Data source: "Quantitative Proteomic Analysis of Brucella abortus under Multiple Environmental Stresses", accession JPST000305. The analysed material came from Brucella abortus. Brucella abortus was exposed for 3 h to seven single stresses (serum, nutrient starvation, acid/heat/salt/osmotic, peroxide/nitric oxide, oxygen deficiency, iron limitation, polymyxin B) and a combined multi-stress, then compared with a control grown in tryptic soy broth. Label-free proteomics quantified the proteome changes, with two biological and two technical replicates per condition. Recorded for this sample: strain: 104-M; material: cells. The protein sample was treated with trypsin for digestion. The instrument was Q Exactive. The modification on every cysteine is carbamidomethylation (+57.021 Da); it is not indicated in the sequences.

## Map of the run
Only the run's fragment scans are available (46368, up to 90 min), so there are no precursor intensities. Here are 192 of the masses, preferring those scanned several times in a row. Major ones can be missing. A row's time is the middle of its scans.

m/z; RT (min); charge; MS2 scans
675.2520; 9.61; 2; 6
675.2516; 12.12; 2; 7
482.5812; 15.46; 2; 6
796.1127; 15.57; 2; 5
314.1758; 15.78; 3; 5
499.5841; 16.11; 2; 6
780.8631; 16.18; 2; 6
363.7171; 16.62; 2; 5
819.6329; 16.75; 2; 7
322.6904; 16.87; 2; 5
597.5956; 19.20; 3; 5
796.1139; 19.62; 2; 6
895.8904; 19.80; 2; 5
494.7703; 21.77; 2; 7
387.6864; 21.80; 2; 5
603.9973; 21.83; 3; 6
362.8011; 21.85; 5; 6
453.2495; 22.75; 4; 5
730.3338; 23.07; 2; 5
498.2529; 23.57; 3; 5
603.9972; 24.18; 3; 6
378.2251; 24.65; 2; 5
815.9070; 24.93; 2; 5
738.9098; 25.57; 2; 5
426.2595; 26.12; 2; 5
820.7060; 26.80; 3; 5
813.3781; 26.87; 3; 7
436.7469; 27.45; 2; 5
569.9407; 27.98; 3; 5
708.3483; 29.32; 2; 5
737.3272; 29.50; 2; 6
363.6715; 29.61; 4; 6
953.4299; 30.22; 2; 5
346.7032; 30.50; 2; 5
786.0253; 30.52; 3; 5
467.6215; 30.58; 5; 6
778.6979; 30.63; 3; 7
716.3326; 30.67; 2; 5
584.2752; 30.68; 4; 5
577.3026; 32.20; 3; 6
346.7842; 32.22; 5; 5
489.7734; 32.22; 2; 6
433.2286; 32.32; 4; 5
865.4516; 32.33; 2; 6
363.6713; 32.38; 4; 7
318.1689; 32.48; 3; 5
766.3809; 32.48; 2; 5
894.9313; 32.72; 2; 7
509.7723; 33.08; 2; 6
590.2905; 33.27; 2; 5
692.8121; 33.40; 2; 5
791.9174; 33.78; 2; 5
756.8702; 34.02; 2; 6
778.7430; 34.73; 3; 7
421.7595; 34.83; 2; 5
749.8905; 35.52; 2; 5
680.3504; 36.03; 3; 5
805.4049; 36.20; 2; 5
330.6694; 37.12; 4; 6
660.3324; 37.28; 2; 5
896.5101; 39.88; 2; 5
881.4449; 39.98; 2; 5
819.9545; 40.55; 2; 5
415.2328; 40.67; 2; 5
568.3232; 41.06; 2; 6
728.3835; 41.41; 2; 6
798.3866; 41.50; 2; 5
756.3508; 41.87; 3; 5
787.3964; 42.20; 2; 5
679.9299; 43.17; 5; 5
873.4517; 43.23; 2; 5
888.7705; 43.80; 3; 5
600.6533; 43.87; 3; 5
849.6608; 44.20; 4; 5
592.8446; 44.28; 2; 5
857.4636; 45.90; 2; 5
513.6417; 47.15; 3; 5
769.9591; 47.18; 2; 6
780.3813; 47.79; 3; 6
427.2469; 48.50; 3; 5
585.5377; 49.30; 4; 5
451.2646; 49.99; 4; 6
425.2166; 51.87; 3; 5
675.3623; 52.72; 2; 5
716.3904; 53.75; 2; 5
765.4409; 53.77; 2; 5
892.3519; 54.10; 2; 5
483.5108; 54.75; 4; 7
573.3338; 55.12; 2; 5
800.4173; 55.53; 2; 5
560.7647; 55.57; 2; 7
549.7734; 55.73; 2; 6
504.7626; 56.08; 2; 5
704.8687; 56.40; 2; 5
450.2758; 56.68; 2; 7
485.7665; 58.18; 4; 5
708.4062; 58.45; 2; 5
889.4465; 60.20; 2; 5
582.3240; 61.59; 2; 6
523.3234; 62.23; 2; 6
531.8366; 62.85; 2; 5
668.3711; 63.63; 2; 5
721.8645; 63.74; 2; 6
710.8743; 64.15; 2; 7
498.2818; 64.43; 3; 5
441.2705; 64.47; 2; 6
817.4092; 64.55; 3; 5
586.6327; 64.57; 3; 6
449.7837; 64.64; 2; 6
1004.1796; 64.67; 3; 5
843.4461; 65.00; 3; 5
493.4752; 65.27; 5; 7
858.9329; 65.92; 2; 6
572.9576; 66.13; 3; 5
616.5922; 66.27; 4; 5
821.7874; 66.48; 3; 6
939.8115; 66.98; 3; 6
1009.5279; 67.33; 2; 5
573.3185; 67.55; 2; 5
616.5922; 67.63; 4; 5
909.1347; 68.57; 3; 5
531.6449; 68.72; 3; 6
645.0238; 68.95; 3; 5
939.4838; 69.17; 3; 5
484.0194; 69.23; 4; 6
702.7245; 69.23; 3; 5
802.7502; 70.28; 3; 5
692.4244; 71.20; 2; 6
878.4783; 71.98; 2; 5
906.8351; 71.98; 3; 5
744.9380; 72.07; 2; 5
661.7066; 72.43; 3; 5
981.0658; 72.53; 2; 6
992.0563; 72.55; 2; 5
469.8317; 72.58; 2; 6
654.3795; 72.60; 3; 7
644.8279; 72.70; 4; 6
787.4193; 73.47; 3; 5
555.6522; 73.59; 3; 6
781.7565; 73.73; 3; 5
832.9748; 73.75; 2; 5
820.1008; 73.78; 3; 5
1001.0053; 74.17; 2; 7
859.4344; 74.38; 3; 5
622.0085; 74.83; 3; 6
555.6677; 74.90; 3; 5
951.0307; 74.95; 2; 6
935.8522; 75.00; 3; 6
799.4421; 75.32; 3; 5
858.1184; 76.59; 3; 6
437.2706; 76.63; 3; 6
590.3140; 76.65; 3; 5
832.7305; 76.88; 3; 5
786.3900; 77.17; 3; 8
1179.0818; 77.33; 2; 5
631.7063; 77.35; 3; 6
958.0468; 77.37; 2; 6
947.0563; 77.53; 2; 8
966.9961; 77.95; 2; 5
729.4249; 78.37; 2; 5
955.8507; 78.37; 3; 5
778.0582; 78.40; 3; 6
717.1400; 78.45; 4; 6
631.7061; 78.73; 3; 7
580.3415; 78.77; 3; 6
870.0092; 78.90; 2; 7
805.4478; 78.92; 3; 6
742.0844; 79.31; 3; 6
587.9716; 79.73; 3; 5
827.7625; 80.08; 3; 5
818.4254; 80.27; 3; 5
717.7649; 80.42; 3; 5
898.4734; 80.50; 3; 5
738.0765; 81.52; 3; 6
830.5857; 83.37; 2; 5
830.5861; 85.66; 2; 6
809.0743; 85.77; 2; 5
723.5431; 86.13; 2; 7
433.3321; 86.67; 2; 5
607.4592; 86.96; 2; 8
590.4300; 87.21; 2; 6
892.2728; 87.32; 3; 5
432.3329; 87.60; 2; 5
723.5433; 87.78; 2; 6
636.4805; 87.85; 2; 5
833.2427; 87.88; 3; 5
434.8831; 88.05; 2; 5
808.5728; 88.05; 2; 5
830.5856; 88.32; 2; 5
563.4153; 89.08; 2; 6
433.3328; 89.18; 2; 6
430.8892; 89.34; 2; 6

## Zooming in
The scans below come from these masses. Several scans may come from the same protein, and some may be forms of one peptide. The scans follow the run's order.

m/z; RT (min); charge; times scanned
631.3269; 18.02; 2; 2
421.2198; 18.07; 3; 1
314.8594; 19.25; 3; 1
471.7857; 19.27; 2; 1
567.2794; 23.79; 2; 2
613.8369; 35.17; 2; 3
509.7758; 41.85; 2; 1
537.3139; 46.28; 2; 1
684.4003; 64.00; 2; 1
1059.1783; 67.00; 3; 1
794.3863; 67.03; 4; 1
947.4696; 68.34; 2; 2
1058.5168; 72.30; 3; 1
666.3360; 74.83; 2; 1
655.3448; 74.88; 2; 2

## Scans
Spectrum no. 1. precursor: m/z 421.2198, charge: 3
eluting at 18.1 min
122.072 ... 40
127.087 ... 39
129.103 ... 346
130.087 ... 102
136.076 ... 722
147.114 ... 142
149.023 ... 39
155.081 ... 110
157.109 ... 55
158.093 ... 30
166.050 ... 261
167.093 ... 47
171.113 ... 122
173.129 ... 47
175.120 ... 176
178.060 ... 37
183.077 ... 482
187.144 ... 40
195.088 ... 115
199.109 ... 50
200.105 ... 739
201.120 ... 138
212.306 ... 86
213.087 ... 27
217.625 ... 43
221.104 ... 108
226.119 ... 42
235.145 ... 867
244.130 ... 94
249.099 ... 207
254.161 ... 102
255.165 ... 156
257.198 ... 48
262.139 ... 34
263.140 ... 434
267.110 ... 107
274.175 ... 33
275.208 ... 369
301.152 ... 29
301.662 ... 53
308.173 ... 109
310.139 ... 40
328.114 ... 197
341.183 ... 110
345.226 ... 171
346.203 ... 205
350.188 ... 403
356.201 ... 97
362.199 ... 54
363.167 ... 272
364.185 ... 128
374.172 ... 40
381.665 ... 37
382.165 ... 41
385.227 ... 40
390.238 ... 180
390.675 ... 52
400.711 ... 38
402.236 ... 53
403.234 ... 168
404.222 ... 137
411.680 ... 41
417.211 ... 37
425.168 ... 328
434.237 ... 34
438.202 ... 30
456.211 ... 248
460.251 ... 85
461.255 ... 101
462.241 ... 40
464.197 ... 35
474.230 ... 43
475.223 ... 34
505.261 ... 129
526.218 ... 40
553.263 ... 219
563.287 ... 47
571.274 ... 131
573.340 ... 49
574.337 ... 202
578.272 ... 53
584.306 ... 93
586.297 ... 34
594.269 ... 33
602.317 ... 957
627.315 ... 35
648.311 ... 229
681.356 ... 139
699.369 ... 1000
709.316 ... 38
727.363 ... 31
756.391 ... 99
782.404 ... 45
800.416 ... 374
Suggested sequence: AQYVTPPDDKK
Confidence in the match: near certain
Peak assignments: y1-H2O at 129.103 | y1-NH3 at 130.087 | imm. Y at 136.076 | y1 at 147.114 | internal TP-CO at 171.113 | b2-NH3 at 183.077 | internal TP at 199.109 | b2 at 200.105 | internal PD at 213.087 | internal YV-CO at 235.145 | y4-H2O++ at 244.130 | y2-H2O at 257.198 | internal YV at 263.140 | y2 at 275.208 | y5++ at 301.662 | internal PPD at 310.139 | internal PDD at 328.114 | y6-H2O++ at 341.183 | y6++ at 350.188 | b3 at 363.167 | internal YVT at 364.185 | y3 at 390.238 | y7++ at 400.711 | internal PPDD at 425.168 | a4 at 434.237 | internal PDDK at 456.211 | b4 at 462.241 | y4 at 505.261 | internal PPDDK at 553.263 | b5 at 563.287 | y5-H2O at 584.306 | y5 at 602.317 | y6-H2O at 681.356 | y6 at 699.369 | y7-H2O at 782.404 | y7 at 800.416

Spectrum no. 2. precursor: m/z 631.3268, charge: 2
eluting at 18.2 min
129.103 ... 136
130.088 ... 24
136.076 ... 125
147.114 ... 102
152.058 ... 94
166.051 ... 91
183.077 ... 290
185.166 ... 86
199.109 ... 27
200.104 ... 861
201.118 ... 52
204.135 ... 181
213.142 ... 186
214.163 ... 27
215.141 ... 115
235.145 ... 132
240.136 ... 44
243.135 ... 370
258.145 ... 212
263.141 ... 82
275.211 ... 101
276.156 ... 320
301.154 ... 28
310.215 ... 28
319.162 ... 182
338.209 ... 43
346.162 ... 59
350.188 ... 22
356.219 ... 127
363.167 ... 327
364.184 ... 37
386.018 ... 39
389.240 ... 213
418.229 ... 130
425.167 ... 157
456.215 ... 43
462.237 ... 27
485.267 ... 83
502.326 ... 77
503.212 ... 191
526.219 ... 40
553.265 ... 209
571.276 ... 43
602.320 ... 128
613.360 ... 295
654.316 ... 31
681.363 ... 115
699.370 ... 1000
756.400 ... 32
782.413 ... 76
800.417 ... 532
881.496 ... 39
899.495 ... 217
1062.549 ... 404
Same neutral mass as scan 1, in a different charge state and at about the same time. The peaks in common include scan 1's b3, b4, y1, y2, y5, y6, y6++ and y7.
Suggested sequence: AQYVTPPDDKK
Confidence in the match: near certain
Peak assignments: y1-H2O at 129.103 | y1-NH3 at 130.088 | imm. Y at 136.076 | y1 at 147.114 | b2-NH3 at 183.077 | internal TP at 199.109 | b2 at 200.104 | internal YV-CO at 235.145 | internal YV at 263.141 | y2 at 275.211 | y6++ at 350.188 | b3 at 363.167 | internal PPDD at 425.167 | internal PDDK at 456.215 | b4 at 462.237 | internal PPDDK at 553.265 | y5 at 602.320 | y6-H2O at 681.363 | y6 at 699.370 | y7-H2O at 782.413 | y7 at 800.417 | y8 at 899.495 | y9 at 1062.549

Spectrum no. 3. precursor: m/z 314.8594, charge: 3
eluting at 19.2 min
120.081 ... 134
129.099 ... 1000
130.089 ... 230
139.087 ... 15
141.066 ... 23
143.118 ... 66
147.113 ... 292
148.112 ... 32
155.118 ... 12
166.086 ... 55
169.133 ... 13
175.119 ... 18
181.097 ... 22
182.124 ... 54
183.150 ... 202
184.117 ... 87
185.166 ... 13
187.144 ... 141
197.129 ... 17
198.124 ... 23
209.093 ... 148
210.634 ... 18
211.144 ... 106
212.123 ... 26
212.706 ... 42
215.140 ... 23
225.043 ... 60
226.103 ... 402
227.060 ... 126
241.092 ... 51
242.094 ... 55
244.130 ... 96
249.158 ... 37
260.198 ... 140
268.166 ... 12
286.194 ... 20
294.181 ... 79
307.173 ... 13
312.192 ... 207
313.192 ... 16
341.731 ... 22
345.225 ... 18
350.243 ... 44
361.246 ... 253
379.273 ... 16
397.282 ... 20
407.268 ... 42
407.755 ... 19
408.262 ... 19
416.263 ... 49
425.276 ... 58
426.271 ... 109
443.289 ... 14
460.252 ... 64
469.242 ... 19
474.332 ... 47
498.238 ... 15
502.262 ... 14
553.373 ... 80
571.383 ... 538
Suggested sequence: GADKPITLK
Confidence in the match: near certain
Peak assignments: y1-NH3 at 130.089 | y1 at 147.113 | y2 at 260.198 | y5++ at 286.194 | internal PIT-H2O at 294.181 | internal PIT at 312.192 | y6-NH3++ at 341.731 | y6++ at 350.243 | y3 at 361.246 | y7++ at 407.755 | internal PITL at 425.276 | b5 at 469.242 | y4 at 474.332 | y5-H2O at 553.373 | y5 at 571.383

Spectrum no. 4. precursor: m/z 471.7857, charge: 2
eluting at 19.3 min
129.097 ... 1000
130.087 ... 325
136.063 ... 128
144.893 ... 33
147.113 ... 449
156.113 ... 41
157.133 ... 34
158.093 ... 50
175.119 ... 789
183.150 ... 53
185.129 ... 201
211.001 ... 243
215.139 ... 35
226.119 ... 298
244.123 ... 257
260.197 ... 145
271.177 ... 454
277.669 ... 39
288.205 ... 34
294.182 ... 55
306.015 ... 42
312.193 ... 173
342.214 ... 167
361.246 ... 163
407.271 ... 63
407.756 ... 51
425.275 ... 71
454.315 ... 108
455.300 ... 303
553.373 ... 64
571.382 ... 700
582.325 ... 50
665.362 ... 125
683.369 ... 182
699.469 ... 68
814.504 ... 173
Same neutral mass as scan 3, at another charge and at about the same time. Shared peaks include that scan's y1, y2, y3, y5 and y7++.
Suggested sequence: GADKPITLK
Confidence in the match: near certain
Peak assignments: y1-NH3 at 130.087 | y1 at 147.113 | b5-H2O++ at 226.119 | y2 at 260.197 | internal PIT-H2O at 294.182 | internal PIT at 312.193 | y3 at 361.246 | y7++ at 407.756 | internal PITL at 425.275 | y5-H2O at 553.373 | y5 at 571.382 | b6 at 582.325 | b7-H2O at 665.362 | b7 at 683.369 | y7 at 814.504

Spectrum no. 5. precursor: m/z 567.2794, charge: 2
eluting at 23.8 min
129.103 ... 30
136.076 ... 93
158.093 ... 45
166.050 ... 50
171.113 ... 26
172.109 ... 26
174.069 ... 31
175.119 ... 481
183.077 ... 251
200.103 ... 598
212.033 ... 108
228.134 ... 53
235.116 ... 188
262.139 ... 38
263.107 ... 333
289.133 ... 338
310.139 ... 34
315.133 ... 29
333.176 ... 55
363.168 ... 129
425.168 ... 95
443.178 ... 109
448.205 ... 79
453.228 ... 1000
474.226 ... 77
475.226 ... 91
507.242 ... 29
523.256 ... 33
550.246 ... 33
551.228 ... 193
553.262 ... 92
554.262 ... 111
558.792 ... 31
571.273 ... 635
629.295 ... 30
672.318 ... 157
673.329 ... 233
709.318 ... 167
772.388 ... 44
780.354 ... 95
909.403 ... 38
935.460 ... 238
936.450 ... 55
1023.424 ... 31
Compared with scan 1, the neutral mass is about 128.09 Da lighter. Recurring here: that scan's b2 and b3. Moved by the same mass: scan 1's y3 to 262.139 (y2 here), y5 to 474.226 (y4 here), y6 to 571.273 (y5 here), y7 to 672.318 (y6 here).
Suggested sequence: AQYVTPPDDK
Confidence in the match: near certain
Peak assignments: y1-H2O at 129.103 | imm. Y at 136.076 | a2 at 172.109 | b2-NH3 at 183.077 | b2 at 200.103 | y2 at 262.139 | internal PPD at 310.139 | b3 at 363.168 | internal PPDD at 425.168 | y4 at 474.226 | y5-H2O at 553.262 | y5 at 571.273 | y6 at 672.318

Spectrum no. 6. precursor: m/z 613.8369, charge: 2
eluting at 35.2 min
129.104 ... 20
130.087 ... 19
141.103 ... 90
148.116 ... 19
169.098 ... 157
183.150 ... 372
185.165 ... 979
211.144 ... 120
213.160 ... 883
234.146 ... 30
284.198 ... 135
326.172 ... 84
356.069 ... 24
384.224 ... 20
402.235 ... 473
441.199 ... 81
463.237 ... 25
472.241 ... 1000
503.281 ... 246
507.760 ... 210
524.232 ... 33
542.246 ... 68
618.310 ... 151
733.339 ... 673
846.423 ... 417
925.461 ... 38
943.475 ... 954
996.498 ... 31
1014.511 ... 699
Suggested sequence: VIAPIDDTPASK
Confidence in the match: near certain
Peak assignments: y1-H2O at 129.104 | y1-NH3 at 130.087 | internal AP-CO at 141.103 | internal AP at 169.098 | internal PI-CO at 183.150 | a2 at 185.165 | internal PI at 211.144 | b2 at 213.160 | y2 at 234.146 | b3 at 284.198 | internal PID at 326.172 | y4-H2O at 384.224 | y4 at 402.235 | internal PIDD at 441.199 | y9-H2O++ at 463.237 | y9++ at 472.241 | y5 at 503.281 | y10++ at 507.760 | internal PIDDT at 542.246 | y6 at 618.310 | y7 at 733.339 | y8 at 846.423 | y9-H2O at 925.461 | y9 at 943.475 | y10-H2O at 996.498 | y10 at 1014.511

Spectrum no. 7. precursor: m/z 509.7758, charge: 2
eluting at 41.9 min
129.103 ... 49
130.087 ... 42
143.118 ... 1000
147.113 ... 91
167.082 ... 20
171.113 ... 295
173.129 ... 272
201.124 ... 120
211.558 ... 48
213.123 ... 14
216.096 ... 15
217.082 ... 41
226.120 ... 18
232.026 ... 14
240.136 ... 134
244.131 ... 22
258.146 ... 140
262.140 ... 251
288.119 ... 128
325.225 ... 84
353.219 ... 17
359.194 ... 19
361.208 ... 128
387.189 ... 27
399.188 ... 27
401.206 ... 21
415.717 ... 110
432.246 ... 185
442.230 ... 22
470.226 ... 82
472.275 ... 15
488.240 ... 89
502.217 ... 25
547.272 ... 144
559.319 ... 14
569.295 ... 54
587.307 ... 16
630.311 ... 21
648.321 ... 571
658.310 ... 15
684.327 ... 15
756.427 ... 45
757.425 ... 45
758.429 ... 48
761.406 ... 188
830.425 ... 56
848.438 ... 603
Suggested sequence: GLSLTDAVDK
Confidence in the match: near certain
Peak assignments: y1-H2O at 129.103 | y1-NH3 at 130.087 | a2 at 143.118 | y1 at 147.113 | b2 at 171.113 | internal LS-CO at 173.129 | internal LS at 201.124 | internal TD at 217.082 | b3-H2O at 240.136 | y2-H2O at 244.131 | b3 at 258.146 | y2 at 262.140 | internal TDA at 288.119 | b4-H2O at 353.219 | y3 at 361.208 | internal TDAV at 387.189 | internal LTDA at 401.206 | y8-H2O++ at 415.717 | y4 at 432.246 | b5 at 472.275 | y5 at 547.272 | b6-H2O at 569.295 | b6 at 587.307 | y6-H2O at 630.311 | y6 at 648.321 | y7 at 761.406 | y8-H2O at 830.425 | y8 at 848.438

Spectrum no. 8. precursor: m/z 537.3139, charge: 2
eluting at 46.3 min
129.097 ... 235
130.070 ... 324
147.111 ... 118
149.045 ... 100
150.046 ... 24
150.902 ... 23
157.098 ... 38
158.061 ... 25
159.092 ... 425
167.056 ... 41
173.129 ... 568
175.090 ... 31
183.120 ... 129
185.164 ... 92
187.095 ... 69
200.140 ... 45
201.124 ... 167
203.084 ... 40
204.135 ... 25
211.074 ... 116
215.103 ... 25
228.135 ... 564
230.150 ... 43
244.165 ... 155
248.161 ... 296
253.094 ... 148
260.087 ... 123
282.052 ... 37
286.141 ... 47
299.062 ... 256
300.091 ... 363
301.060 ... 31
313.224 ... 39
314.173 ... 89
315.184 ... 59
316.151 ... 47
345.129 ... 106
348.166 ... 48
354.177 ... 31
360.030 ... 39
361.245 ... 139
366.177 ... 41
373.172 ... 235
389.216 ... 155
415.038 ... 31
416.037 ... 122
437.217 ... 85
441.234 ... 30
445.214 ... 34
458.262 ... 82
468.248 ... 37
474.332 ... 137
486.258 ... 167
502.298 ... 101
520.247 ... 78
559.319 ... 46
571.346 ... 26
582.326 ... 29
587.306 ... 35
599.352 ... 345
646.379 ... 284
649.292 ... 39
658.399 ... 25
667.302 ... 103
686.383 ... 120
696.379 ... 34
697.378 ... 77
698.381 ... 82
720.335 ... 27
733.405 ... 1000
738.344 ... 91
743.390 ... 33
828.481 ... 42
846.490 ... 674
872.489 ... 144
Suggested sequence: AGVLSGDLITK
Confidence in the match: near certain
Peak assignments: y1 at 147.111 | a3 at 200.140 | b3 at 228.135 | y2-H2O at 230.150 | y2 at 248.161 | internal SGD at 260.087 | internal GDL at 286.141 | y6-NH3++ at 315.184 | y3 at 361.245 | internal LSGD at 373.172 | y4 at 474.332 | y5-H2O at 571.346 | y6 at 646.379 | y7 at 733.405 | y8-H2O at 828.481 | y8 at 846.490

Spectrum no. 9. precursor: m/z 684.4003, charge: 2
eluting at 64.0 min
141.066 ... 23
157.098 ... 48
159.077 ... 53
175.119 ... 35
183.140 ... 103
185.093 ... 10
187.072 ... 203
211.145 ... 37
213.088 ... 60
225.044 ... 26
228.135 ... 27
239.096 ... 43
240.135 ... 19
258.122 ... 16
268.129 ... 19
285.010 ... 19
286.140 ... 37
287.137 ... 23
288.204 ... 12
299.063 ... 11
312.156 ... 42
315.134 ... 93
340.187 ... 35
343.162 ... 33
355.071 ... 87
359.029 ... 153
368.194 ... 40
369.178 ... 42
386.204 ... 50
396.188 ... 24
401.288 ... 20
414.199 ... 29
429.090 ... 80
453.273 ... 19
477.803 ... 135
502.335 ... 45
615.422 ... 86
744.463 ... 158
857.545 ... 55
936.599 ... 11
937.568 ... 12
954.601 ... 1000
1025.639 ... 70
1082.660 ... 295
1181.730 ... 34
Suggested sequence: GEVGAPIELTILR
Confidence in the match: near certain
Peak assignments: internal VG at 157.098 | a2 at 159.077 | y1 at 175.119 | b2 at 187.072 | internal PI at 211.145 | internal VGA at 228.135 | b3-H2O at 268.129 | b3 at 286.140 | y2 at 288.204 | internal PIE at 340.187 | b4 at 343.162 | a5 at 386.204 | b5-H2O at 396.188 | y3 at 401.288 | b5 at 414.199 | internal PIEL at 453.273 | y8++ at 477.803 | y4 at 502.335 | y5 at 615.422 | y6 at 744.463 | y7 at 857.545 | y8-H2O at 936.599 | y8-NH3 at 937.568 | y8 at 954.601 | y9 at 1025.639 | y10 at 1082.660 | y11 at 1181.730

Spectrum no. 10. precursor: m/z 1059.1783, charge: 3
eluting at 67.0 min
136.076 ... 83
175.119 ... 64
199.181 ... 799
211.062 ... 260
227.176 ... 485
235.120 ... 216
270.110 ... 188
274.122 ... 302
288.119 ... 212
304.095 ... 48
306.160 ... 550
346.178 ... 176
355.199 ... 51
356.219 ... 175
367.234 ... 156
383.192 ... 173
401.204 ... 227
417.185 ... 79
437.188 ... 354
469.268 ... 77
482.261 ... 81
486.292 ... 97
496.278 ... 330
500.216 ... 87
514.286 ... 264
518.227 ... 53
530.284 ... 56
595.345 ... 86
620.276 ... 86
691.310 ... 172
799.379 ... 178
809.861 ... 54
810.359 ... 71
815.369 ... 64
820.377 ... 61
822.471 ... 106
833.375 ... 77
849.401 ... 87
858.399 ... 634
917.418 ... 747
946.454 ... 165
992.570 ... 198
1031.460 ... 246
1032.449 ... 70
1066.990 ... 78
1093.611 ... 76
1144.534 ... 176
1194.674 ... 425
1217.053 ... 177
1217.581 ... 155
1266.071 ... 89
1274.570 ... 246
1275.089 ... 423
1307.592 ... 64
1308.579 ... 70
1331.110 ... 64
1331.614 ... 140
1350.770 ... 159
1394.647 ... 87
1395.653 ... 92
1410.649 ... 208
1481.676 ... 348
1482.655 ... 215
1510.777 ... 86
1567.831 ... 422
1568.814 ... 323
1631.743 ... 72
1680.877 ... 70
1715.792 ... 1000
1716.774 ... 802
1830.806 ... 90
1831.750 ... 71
Suggested sequence: LIESAIN[Deamidated]GMLTSLDPHSSYLNPEAAQDMR as its M+1 isotope
Confidence in the match: very likely
Peak assignments: imm. Y at 136.076 | y1 at 175.119 | a2 at 199.181 | b2 at 227.176 | internal PH at 235.120 | internal ESA-H2O at 270.110 | internal ESA at 288.119 | internal N[Deamidated]GM at 304.095 | y2 at 306.160 | internal MLT at 346.178 | b3 at 356.219 | internal IESA at 401.204 | a5 at 486.292 | b5-H2O at 496.278 | b5 at 514.286 | y5 at 620.276 | y6 at 691.310 | y14++ at 809.861 | y14++ iso1 at 810.359 | y7 at 820.377 | y15-H2O++ at 849.401 | y15++ at 858.399 | y8 at 917.418 | y9 at 1031.460 | y10 at 1144.534 | y22++ at 1217.053 | y23-NH3++ at 1266.071 | y23++ at 1274.570 | y11 at 1307.592 | y24++ at 1331.110 | y24++ iso1 at 1331.614 | y12 at 1394.647 | y12 iso1 at 1395.653 | y13 at 1481.676 | y15 at 1715.792 | y16 at 1830.806

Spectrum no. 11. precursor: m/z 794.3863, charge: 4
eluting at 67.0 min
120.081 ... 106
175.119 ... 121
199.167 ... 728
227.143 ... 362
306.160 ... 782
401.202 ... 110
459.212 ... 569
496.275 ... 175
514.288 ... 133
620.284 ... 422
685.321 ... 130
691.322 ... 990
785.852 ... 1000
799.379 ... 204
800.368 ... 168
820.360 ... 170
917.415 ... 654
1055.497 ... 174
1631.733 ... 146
Suggested sequence: LIESAIN[Deamidated]GMLTSLDPHSSYLNPEAAQDMR
Confidence in the match: likely
Competing matches: LIESAINGMLTSLDPHSSYLN[Deamidated]PEAAQDMR (long shot)
Peak assignments (best match): y1 at 175.119 | y2 at 306.160 | internal IESA at 401.202 | y8++ at 459.212 | b5-H2O at 496.275 | b5 at 514.288 | y5 at 620.284 | y6 at 691.322 | y7 at 820.360 | y8 at 917.415

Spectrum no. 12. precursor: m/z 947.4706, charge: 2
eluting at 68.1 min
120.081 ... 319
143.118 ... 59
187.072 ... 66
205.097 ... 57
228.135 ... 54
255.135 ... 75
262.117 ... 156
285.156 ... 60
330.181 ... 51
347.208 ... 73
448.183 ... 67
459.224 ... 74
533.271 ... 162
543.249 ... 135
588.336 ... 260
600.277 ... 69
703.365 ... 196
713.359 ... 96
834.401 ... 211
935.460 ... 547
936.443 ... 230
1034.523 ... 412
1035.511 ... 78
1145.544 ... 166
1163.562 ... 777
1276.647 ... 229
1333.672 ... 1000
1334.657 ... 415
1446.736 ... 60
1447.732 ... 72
Suggested sequence: GEFGGLGIEVTMDNDLVK
Confidence in the match: near certain
Peak assignments: imm. F at 120.081 | b2 at 187.072 | internal FG at 205.097 | internal GGL at 228.135 | internal FGG at 262.117 | internal GGLG at 285.156 | b5 at 448.183 | y5 at 588.336 | b7-H2O at 600.277 | y6 at 703.365 | b8-H2O at 713.359 | y7 at 834.401 | y8 at 935.460 | y9 at 1034.523 | y10-H2O at 1145.544 | y10 at 1163.562 | y11 at 1276.647 | y12 at 1333.672 | y13 at 1446.736 | y13 iso1 at 1447.732

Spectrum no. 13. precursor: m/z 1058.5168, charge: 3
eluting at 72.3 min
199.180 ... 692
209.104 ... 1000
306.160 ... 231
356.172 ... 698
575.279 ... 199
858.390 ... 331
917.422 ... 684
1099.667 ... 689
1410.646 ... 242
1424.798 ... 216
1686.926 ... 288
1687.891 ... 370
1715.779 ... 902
Suggested sequence: LIESAINGMLTSLDPHSSYLNPEAAQDMR
Confidence in the match: toss-up
Peak assignments: a2 at 199.180 | y2 at 306.160 | y15++ at 858.390 | y8 at 917.422 | y15 at 1715.779

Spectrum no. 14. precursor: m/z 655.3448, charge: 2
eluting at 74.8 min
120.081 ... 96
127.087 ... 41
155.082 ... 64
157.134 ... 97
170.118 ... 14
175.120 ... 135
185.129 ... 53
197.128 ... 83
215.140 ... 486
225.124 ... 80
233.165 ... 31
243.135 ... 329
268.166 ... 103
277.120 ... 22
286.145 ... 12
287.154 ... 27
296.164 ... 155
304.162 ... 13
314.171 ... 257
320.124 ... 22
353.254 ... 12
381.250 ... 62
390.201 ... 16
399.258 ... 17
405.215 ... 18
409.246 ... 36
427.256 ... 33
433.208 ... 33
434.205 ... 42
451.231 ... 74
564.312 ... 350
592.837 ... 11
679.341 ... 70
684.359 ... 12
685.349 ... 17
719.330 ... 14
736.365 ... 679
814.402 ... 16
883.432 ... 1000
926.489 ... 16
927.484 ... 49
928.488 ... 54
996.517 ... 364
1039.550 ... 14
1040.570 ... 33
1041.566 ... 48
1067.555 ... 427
Suggested sequence: ELALFGDIFER
Confidence in the match: near certain
Peak assignments: imm. F at 120.081 | internal LA-CO at 157.134 | y1 at 175.120 | internal LA at 185.129 | a2 at 215.140 | b2-H2O at 225.124 | b2 at 243.135 | internal FE at 277.120 | b3-H2O at 296.164 | y2 at 304.162 | b3 at 314.171 | internal FGD at 320.124 | internal IFE at 390.201 | a4 at 399.258 | b4-H2O at 409.246 | b4 at 427.256 | internal LFGD at 433.208 | y3-NH3 at 434.205 | y3 at 451.231 | y4 at 564.312 | y5 at 679.341 | y6 at 736.365 | y7 at 883.432 | y8 at 996.517 | y9 at 1067.555

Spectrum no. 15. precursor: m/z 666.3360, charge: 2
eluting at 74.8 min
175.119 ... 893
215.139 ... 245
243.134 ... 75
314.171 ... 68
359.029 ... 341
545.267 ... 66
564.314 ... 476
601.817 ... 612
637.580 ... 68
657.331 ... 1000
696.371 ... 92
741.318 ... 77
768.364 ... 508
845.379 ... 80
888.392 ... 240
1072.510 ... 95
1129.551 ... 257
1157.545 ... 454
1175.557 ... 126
Compared with scan 14, this peptide measures about 21.98 Da heavier. The peaks in common include scan 14's b2, b3, y1 and y4.
Suggested sequence: ELALFGDIFER + a sodium ion in place of a proton (+21.982 Da) (site open)
Confidence in the match: very likely
Peak assignments: y1 at 175.119 | a2 at 215.139 | b2 at 243.134 | b3 at 314.171 | y9++ at 545.267 | y4 at 564.314 | y10++ at 601.817 | precursor-H2O++ at 657.331 | y6-NH3 at 741.318 | b7 at 768.364 | y7-NH3 at 888.392 | y9-NH3 at 1072.510 | a10 at 1129.551 | b10 at 1157.545

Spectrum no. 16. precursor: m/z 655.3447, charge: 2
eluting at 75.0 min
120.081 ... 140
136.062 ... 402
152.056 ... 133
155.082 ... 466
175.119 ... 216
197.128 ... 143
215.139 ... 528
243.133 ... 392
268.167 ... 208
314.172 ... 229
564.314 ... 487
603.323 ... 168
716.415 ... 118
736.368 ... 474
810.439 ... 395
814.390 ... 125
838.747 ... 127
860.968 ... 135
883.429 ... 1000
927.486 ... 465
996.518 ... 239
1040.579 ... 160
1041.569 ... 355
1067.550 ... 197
Same precursor as scan 14 and at about the same time. Recurring here: that scan's b2, b3, y1, y4, y6, y7, y8 and y9.
Suggested sequence: ELALFGDIFER
Confidence in the match: near certain
Peak assignments: imm. F at 120.081 | y1 at 175.119 | a2 at 215.139 | b2 at 243.133 | b3 at 314.172 | y4 at 564.314 | y6 at 736.368 | y7 at 883.429 | y8 at 996.518 | y9 at 1067.550

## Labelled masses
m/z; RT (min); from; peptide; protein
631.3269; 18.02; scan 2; AQYVTPPDDKK; Carboxyl-terminal protease (Q57B53)
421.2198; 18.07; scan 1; AQYVTPPDDKK; Carboxyl-terminal protease (Q57B53)
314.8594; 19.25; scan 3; GADKPITLK; Carboxyl-terminal protease (Q57B53)
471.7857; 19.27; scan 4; GADKPITLK; Carboxyl-terminal protease (Q57B53)
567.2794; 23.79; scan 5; AQYVTPPDDK; Carboxyl-terminal protease (Q57B53)
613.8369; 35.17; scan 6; VIAPIDDTPASK; Carboxyl-terminal protease (Q57B53)
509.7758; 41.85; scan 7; GLSLTDAVDK; Carboxyl-terminal protease (Q57B53)
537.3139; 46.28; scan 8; AGVLSGDLITK; Carboxyl-terminal protease (Q57B53)
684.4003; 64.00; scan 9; GEVGAPIELTILR; Carboxyl-terminal protease (Q57B53)
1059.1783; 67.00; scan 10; LIESAIN[Deamidated]GMLTSLDPHSSYLNPEAAQDMR as its M+1 isotope; Carboxyl-terminal protease (Q57B53)
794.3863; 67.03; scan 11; LIESAIN[Deamidated]GMLTSLDPHSSYLNPEAAQDMR (uncertain); Carboxyl-terminal protease (Q57B53)
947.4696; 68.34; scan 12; GEFGGLGIEVTMDNDLVK; Carboxyl-terminal protease (Q57B53)
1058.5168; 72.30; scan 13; LIESAINGMLTSLDPHSSYLNPEAAQDMR (uncertain); Carboxyl-terminal protease (Q57B53), if the peptide is right
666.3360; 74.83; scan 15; ELALFGDIFER plus a sodium ion in place of a proton (+21.982 Da), site not determined; Carboxyl-terminal protease (Q57B53)
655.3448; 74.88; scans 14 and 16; ELALFGDIFER; Carboxyl-terminal protease (Q57B53)

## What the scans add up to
- Scans 1, 2, 3, 4, 5, 6, 7, 8, 9, 10, 11, 12, 14, 15 and 16: 10 peptides of Carboxyl-terminal protease (BruAb1_1816, Q57B53). These scans cover residues 42-52, 55-94, 99-139, 147-156, 159-171 and 173-181 of its 442 residues. Scan 13 may belong here too.